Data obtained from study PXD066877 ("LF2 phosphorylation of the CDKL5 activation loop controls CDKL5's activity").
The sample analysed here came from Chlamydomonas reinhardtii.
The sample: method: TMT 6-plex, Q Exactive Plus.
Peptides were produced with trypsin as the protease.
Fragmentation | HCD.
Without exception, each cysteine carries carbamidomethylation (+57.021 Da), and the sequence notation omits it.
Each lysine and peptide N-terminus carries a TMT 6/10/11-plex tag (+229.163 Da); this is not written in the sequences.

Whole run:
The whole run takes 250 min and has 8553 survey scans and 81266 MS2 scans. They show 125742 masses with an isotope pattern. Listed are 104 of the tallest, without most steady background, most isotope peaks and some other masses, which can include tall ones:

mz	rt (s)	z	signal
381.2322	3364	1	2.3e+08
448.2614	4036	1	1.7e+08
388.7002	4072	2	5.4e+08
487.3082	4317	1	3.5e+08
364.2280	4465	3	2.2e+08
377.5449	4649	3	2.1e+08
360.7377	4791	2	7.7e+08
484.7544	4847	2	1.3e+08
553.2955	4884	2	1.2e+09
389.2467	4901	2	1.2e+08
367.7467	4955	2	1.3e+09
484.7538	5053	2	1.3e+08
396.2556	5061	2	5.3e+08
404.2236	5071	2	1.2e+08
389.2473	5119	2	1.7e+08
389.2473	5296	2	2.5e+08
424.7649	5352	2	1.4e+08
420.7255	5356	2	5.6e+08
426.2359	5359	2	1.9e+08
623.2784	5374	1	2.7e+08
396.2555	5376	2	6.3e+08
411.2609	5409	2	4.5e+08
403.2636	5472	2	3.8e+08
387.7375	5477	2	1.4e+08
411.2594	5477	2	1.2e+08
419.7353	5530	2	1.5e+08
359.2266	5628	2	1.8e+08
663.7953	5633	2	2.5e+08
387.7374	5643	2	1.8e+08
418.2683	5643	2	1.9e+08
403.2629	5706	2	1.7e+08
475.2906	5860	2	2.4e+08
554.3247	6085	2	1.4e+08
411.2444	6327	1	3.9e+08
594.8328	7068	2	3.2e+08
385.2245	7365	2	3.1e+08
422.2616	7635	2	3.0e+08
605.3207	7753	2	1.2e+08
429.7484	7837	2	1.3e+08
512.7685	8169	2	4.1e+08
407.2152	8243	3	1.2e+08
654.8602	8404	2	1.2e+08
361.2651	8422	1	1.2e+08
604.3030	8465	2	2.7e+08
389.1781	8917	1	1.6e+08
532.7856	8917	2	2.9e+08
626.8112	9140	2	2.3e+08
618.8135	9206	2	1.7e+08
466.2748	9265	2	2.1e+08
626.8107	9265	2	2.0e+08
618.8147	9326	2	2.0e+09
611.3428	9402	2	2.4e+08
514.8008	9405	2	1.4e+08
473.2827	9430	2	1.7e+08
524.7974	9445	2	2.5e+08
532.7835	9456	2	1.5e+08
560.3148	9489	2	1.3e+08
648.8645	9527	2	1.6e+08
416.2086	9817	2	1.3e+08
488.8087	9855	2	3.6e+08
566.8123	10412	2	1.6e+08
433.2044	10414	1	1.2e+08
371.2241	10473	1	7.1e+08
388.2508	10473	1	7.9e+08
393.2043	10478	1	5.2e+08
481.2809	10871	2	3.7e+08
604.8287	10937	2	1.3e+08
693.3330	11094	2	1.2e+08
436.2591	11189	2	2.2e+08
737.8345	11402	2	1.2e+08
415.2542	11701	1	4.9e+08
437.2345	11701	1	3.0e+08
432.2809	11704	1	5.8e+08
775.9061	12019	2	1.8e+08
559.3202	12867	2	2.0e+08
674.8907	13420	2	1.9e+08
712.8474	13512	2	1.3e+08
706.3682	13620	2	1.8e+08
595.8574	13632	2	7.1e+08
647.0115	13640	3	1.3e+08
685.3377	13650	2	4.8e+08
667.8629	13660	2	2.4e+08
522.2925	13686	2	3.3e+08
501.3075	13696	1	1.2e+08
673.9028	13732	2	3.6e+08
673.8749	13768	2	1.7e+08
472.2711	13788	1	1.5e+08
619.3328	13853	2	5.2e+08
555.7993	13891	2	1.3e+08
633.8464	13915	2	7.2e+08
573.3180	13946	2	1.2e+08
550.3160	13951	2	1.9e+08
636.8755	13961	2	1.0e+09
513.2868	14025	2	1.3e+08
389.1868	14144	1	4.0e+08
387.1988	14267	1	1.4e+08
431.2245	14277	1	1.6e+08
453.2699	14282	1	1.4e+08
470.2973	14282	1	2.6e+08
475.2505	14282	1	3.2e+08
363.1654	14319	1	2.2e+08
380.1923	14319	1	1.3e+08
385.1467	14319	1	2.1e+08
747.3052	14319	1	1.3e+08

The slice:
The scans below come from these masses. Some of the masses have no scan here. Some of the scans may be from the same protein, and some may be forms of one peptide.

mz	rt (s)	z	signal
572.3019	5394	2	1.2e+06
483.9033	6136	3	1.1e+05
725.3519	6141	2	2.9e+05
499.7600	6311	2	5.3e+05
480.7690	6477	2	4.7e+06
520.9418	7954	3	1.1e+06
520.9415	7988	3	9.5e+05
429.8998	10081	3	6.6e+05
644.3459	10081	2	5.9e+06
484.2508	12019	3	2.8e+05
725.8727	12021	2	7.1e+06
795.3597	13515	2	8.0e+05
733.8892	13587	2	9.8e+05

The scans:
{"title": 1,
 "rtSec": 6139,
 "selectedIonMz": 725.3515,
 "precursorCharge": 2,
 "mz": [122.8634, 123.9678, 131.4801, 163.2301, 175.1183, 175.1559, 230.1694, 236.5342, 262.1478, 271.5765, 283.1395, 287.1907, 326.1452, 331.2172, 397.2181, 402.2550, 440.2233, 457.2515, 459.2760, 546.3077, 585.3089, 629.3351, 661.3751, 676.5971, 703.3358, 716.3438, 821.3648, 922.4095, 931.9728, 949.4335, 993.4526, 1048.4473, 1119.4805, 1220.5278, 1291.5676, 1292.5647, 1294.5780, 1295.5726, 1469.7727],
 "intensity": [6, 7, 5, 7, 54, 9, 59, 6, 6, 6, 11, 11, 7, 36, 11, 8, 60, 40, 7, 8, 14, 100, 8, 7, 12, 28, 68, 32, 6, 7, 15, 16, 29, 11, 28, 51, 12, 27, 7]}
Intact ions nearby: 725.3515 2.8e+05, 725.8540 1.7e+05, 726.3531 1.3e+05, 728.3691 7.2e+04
Interpretation: TAGSCDTAPGQR [secure, 99%]
From: EGF-like domain-containing protein (CHLRE_16g690095v5, A0A2K3CW78)
Assigned peaks:
629.34 y6
821.36 b6
440.22 y4-NH3
230.17 cleaved tag
175.12 y1
457.25 y4
331.22 b1
922.41 b7
1119.48 y11
716.34 parent-H2O²⁺
1048.45 y10
993.45 b8
283.14 int PGQ
402.26 b2
546.31 b4
459.28 b3

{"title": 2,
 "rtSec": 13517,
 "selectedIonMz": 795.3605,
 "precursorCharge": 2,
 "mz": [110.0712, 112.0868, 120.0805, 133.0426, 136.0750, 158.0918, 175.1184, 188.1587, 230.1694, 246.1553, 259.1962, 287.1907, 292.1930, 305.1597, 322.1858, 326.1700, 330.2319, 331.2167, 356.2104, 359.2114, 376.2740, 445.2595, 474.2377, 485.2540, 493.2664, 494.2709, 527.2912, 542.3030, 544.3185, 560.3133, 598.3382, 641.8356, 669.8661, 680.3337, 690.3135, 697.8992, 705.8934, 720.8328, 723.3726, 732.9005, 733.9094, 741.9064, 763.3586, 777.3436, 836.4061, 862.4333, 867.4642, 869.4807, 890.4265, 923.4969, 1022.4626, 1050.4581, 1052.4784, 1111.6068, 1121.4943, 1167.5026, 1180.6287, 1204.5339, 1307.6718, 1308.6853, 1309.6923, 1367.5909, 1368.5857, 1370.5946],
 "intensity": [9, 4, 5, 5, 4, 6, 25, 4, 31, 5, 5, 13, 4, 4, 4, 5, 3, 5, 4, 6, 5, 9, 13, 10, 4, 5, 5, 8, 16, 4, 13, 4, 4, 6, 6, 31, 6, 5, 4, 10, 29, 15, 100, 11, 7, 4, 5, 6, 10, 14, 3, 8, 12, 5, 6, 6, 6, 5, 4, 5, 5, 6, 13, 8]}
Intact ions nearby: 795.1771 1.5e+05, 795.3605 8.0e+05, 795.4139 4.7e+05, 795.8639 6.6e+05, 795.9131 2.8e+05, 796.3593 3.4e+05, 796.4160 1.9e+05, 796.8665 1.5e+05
Interpretation: EDSESLCAM(ox)FR [secure, 99%]
From: Flagellar associated protein (CHLRE_02g077600v5, A0A2K3E0D7)
Assigned peaks:
763.36 parent-CH4SO²⁺
230.17 cleaved tag
175.12 y1
474.24 b2
1052.48 y9-CH4SO
777.34 b5
890.43 b6
1050.46 b7
836.41 y7-CH4SO
158.09 y1-NH3
1167.50 y10-CH4SO
359.21 b1
690.31 b4
1121.49 b8
120.08 imm F
331.22 a1
133.04 imm C(cam)
1204.53 b9-CH4SO
112.09 imm R-NH3
305.16 y2-NH3
322.19 y2
862.43 a6
1022.46 a7

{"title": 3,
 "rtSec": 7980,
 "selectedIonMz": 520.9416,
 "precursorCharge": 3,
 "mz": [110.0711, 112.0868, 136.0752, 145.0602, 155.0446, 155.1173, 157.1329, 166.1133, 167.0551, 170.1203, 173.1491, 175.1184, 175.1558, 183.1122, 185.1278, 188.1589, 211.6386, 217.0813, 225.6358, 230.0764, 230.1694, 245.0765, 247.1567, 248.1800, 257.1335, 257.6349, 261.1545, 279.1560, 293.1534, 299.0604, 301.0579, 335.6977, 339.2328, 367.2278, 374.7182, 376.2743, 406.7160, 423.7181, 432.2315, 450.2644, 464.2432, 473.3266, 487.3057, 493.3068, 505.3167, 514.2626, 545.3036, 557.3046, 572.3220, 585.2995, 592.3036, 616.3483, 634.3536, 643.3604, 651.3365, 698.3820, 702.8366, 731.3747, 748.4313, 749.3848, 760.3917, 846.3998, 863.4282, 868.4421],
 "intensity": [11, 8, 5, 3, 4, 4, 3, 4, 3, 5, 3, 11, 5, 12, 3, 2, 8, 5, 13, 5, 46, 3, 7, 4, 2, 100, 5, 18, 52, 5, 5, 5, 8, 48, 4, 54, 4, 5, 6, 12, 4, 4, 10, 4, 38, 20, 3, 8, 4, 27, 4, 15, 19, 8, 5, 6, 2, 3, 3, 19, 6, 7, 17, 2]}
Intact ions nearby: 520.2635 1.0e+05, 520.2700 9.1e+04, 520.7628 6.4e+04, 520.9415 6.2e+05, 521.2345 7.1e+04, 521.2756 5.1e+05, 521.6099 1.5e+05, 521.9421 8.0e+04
Interpretation: HM(ox)ALNDEEK [secure, 99%]
From: Flagellar associated protein (CHLRE_02g077600v5, A0A2K3E0D7)
Assigned peaks:
257.63 b2²⁺
376.27 y1
293.15 b3²⁺
367.23 b1
230.17 cleaved tag
505.32 y2
585.30 b3
514.26 b2
634.35 y3
749.38 y4
863.43 y5
616.35 y3-H2O
450.26 b2-CH4SO
110.07 imm H
487.31 y2-H2O
557.30 a3
339.23 a1
846.40 y5-NH3
698.38 b4
230.08 int ND
217.08 int DE-CO
406.72 b5²⁺
748.43 b5-CH4SO
157.13 int AL-CO
245.08 int DE
731.37 y4-H2O
185.13 int AL

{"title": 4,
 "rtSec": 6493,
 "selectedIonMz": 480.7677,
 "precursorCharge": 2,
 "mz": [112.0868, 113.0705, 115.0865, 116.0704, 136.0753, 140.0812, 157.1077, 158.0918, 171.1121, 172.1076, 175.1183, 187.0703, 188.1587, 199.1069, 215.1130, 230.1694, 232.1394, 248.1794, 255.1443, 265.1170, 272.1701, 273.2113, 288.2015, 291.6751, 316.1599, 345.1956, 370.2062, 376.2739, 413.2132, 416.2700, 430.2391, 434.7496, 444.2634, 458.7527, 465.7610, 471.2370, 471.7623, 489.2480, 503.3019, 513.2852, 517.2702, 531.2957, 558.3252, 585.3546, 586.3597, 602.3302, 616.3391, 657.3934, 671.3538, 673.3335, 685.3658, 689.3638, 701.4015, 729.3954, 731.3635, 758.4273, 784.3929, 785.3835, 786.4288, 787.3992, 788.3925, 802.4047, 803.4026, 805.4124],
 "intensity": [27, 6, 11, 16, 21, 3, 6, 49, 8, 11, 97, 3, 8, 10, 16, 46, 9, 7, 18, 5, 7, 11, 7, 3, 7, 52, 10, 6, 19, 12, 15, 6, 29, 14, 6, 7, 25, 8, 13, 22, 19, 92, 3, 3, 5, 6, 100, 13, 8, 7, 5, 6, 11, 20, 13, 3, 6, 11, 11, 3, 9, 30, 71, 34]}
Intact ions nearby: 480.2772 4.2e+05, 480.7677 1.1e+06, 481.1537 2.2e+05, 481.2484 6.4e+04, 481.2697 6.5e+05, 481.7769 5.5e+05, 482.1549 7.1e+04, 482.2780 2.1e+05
Interpretation: DVSPTGR [favoured, 70%] / something unlisted [outside chance, 30%]
From: Flagellar associated protein (CHLRE_02g077600v5, A0A2K3E0D7), if the peptide is right
Assigned peaks:
616.34 y6
175.12 y1
531.30 b3
345.20 b1
158.09 y1-NH3
230.17 cleaved tag
444.26 b2
112.09 imm R-NH3
471.76 parent-H2O²⁺
513.29 b3-H2O
729.40 b5
413.21 y4-NH3
517.27 y5
215.11 y2-NH3
430.24 y4
503.30 a3
416.27 a2
701.40 a5
199.11 int PT
232.14 y2
171.11 int PT-CO
316.16 y3-NH3
157.11 y1-H2O

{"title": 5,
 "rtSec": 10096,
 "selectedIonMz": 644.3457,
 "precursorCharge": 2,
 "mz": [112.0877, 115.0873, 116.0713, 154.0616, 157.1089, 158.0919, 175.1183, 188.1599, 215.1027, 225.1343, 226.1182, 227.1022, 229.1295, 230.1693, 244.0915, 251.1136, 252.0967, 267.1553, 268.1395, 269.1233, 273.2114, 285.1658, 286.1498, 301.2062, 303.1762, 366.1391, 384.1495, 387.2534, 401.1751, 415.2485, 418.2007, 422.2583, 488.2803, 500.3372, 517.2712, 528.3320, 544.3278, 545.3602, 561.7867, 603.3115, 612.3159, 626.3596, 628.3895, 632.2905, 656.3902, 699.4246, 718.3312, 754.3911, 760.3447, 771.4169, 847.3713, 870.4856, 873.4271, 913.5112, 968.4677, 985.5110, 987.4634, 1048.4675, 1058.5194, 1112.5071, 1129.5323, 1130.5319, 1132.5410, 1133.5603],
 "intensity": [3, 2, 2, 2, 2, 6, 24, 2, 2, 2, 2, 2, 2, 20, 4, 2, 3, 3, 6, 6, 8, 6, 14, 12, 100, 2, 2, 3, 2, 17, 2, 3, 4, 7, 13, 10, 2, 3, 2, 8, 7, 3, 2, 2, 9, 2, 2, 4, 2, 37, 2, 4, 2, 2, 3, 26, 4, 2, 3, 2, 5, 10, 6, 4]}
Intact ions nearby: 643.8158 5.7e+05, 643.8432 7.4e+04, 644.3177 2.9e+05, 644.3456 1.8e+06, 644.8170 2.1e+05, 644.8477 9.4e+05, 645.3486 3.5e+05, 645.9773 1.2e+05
Interpretation: ANLQDVDQR [secure, 99%]
From: Flagellar associated protein (CHLRE_02g077600v5, A0A2K3E0D7)
Assigned peaks:
303.18 y2
771.42 b5
985.51 b7
175.12 y1
230.17 cleaved tag
415.25 b2
286.15 y2-NH3
517.27 y4
301.21 b1
528.33 b3
656.39 b4
273.21 a1
500.34 a3
158.09 y1-NH3
285.17 y2-H2O
244.09 int QD
870.49 b6
754.39 b5-NH3
387.25 a2
112.09 imm R-NH3
157.11 y1-H2O
401.18 y3-NH3
215.10 int DV
418.20 y3

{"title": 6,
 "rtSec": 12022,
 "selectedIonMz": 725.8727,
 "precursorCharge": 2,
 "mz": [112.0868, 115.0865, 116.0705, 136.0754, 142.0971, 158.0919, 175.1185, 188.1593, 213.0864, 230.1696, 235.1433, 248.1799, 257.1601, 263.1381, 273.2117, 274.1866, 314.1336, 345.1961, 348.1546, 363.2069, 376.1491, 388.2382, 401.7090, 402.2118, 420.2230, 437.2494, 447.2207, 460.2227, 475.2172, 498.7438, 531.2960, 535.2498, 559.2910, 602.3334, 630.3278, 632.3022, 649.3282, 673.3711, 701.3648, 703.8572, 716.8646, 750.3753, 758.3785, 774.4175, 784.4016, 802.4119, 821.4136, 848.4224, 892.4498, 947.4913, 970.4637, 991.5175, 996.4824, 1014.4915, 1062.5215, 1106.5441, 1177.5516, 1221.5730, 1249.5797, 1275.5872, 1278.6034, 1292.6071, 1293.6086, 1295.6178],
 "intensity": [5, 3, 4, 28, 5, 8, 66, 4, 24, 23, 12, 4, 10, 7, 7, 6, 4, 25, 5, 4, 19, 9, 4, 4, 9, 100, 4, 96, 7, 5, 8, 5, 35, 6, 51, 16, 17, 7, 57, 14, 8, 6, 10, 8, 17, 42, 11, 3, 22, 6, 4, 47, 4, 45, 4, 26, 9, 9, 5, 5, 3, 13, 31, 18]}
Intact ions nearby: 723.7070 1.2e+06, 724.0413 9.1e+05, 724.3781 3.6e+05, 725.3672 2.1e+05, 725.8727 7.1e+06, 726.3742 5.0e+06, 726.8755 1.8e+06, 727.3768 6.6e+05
Interpretation: DDVAATPDYVR [secure, 99%]
From: Flagellar associated protein (CHLRE_02g077600v5, A0A2K3E0D7)
Assigned peaks:
437.25 y3
460.22 b2
175.12 y1
701.36 b5
630.33 b4
991.52 y9
1014.49 b8
802.41 b6
559.29 b3
136.08 imm Y
1106.54 y10
345.20 b1
213.09 int PD
230.17 cleaved tag
892.45 y8
376.15 int PDY
784.40 b6-H2O
649.33 y5
632.30 y5-NH3
235.14 int YV-CO
821.41 y7
257.16 y2-NH3
420.22 y3-NH3
1177.55 b9
531.30 a3
158.09 y1-NH3
716.86 parent-H2O²⁺
774.42 a6
263.14 int YV
673.37 a5
475.22 int PDYV
274.19 y2
750.38 y6
602.33 a4
535.25 y4-NH3
112.09 imm R-NH3
314.13 int TPD
996.48 b8-H2O

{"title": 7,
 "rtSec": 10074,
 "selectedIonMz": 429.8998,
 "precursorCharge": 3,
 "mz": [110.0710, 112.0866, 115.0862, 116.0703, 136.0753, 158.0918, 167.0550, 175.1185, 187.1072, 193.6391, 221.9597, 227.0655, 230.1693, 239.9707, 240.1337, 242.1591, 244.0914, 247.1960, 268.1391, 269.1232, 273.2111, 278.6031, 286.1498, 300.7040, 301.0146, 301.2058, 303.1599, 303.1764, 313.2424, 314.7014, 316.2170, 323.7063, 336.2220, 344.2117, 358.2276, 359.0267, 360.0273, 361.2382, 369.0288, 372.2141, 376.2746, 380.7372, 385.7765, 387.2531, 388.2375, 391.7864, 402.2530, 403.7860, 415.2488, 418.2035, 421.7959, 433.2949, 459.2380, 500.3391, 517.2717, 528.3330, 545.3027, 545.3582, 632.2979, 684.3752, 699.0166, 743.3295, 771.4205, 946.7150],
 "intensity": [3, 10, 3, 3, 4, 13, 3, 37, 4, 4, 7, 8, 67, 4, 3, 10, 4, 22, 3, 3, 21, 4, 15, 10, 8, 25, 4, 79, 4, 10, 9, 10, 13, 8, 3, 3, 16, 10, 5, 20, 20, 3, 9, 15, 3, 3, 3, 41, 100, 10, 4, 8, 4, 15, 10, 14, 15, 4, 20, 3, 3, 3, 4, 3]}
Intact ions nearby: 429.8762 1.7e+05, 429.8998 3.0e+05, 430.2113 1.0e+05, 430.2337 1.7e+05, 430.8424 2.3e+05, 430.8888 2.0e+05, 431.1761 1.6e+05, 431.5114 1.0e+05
Same neutral mass as scan 5, at another charge and at about the same time. Shared peaks include scan 5's b1, b2, b3, b5, y1, y2, y3 and y4.
Interpretation: ANLQDVDQR [secure, 99%]
From: Flagellar associated protein (CHLRE_02g077600v5, A0A2K3E0D7)
Assigned peaks:
415.25 b2
303.18 y2
230.17 cleaved tag
175.12 y1
301.21 b1
273.21 a1
632.30 y5
500.34 a3
286.15 y2-NH3
387.25 a2
528.33 b3
158.09 y1-NH3
517.27 y4
112.09 imm R-NH3
418.20 y3
244.09 int QD
771.42 b5
743.33 y6-NH3

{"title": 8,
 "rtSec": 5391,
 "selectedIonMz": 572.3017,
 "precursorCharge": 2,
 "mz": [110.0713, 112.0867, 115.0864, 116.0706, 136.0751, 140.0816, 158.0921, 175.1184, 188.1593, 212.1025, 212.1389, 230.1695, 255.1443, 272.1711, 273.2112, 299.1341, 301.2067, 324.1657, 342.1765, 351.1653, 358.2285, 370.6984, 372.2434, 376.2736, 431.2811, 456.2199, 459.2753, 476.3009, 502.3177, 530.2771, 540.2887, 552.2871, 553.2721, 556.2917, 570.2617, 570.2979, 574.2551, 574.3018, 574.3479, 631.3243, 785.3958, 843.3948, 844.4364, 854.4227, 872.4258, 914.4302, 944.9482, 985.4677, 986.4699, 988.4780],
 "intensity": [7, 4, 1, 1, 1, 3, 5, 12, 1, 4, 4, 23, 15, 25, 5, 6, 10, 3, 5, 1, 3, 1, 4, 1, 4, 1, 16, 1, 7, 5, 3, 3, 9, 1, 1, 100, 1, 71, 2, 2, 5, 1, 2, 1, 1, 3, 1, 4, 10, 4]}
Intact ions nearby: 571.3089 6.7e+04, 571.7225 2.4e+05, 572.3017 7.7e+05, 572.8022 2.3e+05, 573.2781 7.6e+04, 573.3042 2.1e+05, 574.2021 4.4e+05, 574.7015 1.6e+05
Interpretation: AGTDPNSPR [secure, 99%]
From: EGF-like domain-containing protein (CHLRE_16g690095v5, A0A2K3CW78)
Assigned peaks:
570.30 y5
574.30 b4
272.17 y2
230.17 cleaved tag
459.28 b3
255.14 y2-NH3
175.12 y1
301.21 b1
553.27 y5-NH3
299.13 int PNS
273.21 a1
785.40 b6
158.09 y1-NH3
342.18 y3-NH3
431.28 a3
212.10 int PN
112.09 imm R-NH3
552.29 y5-H2O
358.23 b2
844.44 a7
843.39 y8
854.42 b7-H2O
872.43 b7
456.22 y4-NH3
556.29 b4-H2O

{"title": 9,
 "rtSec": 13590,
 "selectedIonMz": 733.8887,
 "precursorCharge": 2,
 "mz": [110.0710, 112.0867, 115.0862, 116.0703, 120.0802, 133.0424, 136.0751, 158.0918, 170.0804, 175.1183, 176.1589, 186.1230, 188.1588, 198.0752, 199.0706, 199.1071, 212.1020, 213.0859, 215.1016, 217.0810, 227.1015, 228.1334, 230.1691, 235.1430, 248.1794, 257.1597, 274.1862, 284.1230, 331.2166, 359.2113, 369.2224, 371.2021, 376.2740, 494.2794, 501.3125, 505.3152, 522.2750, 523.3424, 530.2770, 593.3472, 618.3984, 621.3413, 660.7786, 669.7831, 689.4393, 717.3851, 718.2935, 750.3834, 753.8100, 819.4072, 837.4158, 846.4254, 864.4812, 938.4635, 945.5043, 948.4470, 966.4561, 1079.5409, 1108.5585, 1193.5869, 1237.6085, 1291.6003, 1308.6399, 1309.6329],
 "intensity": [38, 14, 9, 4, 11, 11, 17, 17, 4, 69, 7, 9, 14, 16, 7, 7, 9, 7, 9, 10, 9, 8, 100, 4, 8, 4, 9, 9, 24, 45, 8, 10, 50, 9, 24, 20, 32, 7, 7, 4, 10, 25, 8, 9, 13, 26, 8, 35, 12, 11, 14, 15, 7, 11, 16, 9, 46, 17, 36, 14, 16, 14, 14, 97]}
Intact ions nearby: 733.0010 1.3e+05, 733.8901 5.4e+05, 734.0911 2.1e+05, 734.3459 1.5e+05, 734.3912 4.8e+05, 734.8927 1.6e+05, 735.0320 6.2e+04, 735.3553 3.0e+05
Interpretation: EYVESELNVR [secure, 99%]
From: isoleucine--tRNA ligase (CHLRE_16g651750v5, A8J9F3)
Assigned peaks:
230.17 cleaved tag
175.12 y1
966.46 b6
359.21 b1
1108.56 y9
750.38 b4
522.28 b2
717.39 y6
621.34 b3
501.31 y4
331.22 a1
136.08 imm Y
158.09 y1-NH3
1079.54 b7
945.50 y8
846.43 y7
1193.59 b8
837.42 b5
112.09 imm R-NH3
938.46 a6
819.41 b5-H2O
371.20 y3-NH3
217.08 int ES
494.28 a2
948.45 b6-H2O
274.19 y2
228.13 int LN
199.07 int ES-H2O
593.35 a3
257.16 y2-NH3

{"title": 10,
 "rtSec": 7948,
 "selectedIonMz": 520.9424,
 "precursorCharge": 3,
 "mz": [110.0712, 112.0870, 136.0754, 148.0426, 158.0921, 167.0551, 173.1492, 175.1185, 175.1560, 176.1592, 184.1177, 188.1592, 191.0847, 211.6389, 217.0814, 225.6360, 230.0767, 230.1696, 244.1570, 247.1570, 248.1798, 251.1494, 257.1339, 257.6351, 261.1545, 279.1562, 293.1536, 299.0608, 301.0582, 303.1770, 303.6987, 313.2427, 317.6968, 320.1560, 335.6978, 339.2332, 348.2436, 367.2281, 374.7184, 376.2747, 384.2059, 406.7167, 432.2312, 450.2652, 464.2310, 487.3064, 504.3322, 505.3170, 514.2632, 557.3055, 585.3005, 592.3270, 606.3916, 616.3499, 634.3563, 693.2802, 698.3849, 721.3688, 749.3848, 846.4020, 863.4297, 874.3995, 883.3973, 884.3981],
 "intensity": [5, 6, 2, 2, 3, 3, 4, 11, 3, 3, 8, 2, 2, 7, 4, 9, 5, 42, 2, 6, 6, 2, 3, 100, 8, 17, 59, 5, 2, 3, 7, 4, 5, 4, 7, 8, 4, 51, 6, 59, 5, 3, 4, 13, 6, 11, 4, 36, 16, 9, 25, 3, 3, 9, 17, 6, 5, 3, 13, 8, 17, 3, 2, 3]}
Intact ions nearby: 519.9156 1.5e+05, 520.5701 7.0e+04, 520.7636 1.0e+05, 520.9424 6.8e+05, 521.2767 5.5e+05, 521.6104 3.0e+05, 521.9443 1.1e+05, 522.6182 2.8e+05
Same precursor as scan 3. The peaks in common include that scan's b3²⁺, b4, b5²⁺, y1, y2, y3, y4 and y5.
Interpretation: HM(ox)ALNDEEK [secure, 99%]
From: Flagellar associated protein (CHLRE_02g077600v5, A0A2K3E0D7)
Assigned peaks:
257.64 b2²⁺
293.15 b3²⁺
376.27 y1
367.23 b1
230.17 cleaved tag
505.32 y2
585.30 b3
634.36 y3
863.43 y5
514.26 b2
450.27 b2-CH4SO
749.38 y4
487.31 y2-H2O
616.35 y3-H2O
557.31 a3
339.23 a1
184.12 b1²⁺
846.40 y5-NH3
464.23 b6²⁺
110.07 imm H
698.38 b4
230.08 int ND
406.72 b5²⁺
244.16 y2-H2O²⁺

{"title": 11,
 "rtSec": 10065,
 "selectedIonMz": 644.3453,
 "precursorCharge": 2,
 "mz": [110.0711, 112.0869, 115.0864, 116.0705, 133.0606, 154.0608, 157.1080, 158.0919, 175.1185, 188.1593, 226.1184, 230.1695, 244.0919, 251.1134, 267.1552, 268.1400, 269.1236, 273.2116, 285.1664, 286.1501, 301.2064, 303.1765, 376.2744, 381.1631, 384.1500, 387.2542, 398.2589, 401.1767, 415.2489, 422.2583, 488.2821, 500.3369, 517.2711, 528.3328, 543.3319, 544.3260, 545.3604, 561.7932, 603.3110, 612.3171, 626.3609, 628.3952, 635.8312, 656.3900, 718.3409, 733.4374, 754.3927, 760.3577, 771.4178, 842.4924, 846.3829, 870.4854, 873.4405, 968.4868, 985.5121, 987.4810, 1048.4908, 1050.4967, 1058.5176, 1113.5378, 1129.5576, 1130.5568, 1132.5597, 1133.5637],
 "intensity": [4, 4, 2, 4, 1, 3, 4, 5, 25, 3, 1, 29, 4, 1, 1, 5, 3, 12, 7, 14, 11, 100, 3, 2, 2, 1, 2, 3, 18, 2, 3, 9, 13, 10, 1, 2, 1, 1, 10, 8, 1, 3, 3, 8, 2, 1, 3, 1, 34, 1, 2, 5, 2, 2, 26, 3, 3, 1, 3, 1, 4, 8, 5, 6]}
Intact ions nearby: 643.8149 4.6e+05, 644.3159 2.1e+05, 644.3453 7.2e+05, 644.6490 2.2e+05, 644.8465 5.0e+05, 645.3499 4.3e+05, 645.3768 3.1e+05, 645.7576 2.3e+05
The same precursor as scan 5. Recurring here: scan 5's b3, b4, b5, b6, b7, y1, y2 and y4.
Interpretation: ANLQDVDQR [secure, 99%]
From: Flagellar associated protein (CHLRE_02g077600v5, A0A2K3E0D7)
Assigned peaks:
303.18 y2
771.42 b5
230.17 cleaved tag
985.51 b7
175.12 y1
415.25 b2
286.15 y2-NH3
517.27 y4
273.21 a1
301.21 b1
528.33 b3
500.34 a3
656.39 b4
285.17 y2-H2O
870.49 b6
158.09 y1-NH3
112.09 imm R-NH3
244.09 int QD
157.11 y1-H2O
635.83 parent-NH3²⁺
754.39 b5-NH3
401.18 y3-NH3
628.40 a4
987.48 y8
968.49 b7-NH3
873.44 y7
842.49 a6
760.36 y6
387.25 a2

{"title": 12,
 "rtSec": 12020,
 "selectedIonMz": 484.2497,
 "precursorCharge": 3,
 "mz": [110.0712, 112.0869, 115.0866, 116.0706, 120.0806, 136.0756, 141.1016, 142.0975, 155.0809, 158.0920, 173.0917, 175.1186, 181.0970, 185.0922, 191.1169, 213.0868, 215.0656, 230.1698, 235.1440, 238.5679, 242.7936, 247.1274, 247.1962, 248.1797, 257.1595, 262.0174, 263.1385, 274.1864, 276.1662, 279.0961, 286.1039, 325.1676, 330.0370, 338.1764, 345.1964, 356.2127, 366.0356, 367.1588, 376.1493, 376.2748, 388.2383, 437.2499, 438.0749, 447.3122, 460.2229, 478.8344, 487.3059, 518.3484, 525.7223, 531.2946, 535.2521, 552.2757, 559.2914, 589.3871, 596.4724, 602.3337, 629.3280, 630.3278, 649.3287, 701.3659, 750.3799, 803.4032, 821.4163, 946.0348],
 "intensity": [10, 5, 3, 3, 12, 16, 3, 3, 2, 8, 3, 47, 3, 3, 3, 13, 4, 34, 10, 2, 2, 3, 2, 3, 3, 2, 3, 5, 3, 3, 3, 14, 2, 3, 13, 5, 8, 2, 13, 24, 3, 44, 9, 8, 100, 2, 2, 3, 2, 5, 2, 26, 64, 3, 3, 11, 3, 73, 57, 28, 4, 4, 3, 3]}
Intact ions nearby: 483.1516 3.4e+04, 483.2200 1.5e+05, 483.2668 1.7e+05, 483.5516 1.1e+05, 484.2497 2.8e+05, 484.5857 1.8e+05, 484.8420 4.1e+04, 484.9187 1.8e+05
Same neutral mass as scan 6, at another charge and at about the same time. The peaks in common include that scan's b4, b5, y1, y2, y3, y5, y6 and y7.
Interpretation: DDVAATPDYVR [secure, 99%]
From: Flagellar associated protein (CHLRE_02g077600v5, A0A2K3E0D7)
Assigned peaks:
460.22 b2
630.33 b4
559.29 b3
649.33 y5
175.12 y1
437.25 y3
230.17 cleaved tag
701.37 b5
552.28 y4
136.08 imm Y
325.17 y5²⁺
213.09 int PD
376.15 int PDY
345.20 b1
602.33 a4
235.14 int YV-CO
158.09 y1-NH3
112.09 imm R-NH3
274.19 y2
531.29 a3
803.40 y7-H2O
750.38 y6
173.09 int AT
821.42 y7
263.14 int YV
185.09 int PD-CO
257.16 y2-NH3
279.10 int DY
535.25 y4-NH3
155.08 int AT-H2O

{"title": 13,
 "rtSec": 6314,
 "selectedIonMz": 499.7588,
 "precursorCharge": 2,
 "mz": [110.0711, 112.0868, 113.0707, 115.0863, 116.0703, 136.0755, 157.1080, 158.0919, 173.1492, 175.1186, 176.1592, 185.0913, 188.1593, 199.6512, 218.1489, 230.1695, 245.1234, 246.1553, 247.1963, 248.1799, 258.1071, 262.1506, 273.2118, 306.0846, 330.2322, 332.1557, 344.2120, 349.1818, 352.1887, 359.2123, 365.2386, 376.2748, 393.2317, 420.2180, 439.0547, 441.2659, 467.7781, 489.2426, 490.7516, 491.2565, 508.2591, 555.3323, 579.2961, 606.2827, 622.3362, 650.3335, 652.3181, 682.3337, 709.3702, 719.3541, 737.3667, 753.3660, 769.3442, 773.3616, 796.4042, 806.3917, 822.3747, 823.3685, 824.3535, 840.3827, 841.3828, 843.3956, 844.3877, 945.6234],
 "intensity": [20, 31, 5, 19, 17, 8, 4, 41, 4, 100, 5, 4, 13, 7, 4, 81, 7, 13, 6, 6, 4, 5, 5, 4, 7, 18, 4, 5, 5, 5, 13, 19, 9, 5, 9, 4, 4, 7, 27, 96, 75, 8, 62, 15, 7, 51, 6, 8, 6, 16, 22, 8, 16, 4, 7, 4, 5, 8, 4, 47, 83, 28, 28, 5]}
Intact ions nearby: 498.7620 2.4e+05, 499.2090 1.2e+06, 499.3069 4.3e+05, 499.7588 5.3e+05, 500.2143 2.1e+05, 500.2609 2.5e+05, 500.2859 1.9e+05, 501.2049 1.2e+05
Interpretation: YDAASSR [secure, 99%]
From: EGF-like domain-containing protein (CHLRE_16g690095v5, A0A2K3CW78)
Assigned peaks:
175.12 y1
491.26 y5
230.17 cleaved tag
508.26 b2
579.30 b3
650.33 b4
158.09 y1-NH3
112.09 imm R-NH3
490.75 parent-H2O²⁺
737.37 b5
332.16 y3-NH3
719.35 b5-H2O
606.28 y6
365.24 a1
393.23 b1
136.08 imm Y
245.12 y2-NH3
622.34 a4
709.37 a5
349.18 y3
420.22 y4
262.15 y2
157.11 y1-H2O
806.39 b6-H2O
258.11 int DAA

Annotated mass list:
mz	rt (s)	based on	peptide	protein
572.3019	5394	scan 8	AGTDPNSPR	EGF-like domain-containing protein (A0A2K3CW78)
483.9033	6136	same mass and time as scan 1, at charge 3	TAGSCDTAPGQR	EGF-like domain-containing protein (A0A2K3CW78)
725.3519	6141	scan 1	TAGSCDTAPGQR	EGF-like domain-containing protein (A0A2K3CW78)
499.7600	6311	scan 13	YDAASSR	EGF-like domain-containing protein (A0A2K3CW78)
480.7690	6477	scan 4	DVSPTGR (uncertain)	Flagellar associated protein (A0A2K3E0D7), if the peptide is right
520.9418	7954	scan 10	HM(ox)ALNDEEK	Flagellar associated protein (A0A2K3E0D7)
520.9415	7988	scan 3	HM(ox)ALNDEEK	Flagellar associated protein (A0A2K3E0D7)
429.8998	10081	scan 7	ANLQDVDQR	Flagellar associated protein (A0A2K3E0D7)
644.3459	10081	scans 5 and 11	ANLQDVDQR	Flagellar associated protein (A0A2K3E0D7)
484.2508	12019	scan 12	DDVAATPDYVR	Flagellar associated protein (A0A2K3E0D7)
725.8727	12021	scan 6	DDVAATPDYVR	Flagellar associated protein (A0A2K3E0D7)
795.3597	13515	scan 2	EDSESLCAM(ox)FR	Flagellar associated protein (A0A2K3E0D7)
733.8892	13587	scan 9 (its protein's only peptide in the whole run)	EYVESELNVR	isoleucine--tRNA ligase (A8J9F3) (rests on one peptide)

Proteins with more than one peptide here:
- Scans 1, 8 and 13: 3 peptides of EGF-like domain-containing protein (CHLRE_16g690095v5, A0A2K3CW78). These scans cover residues 201-209, 541-552 and 3755-3761 of its 4308 residues.
- Scans 2, 3, 5, 6, 7, 10, 11 and 12: 4 peptides of Flagellar associated protein (CHLRE_02g077600v5, A0A2K3E0D7). These scans cover residues 1205-1213, 1572-1591 and 1612-1622 of its 1939 residues. Scan 4 may belong here too.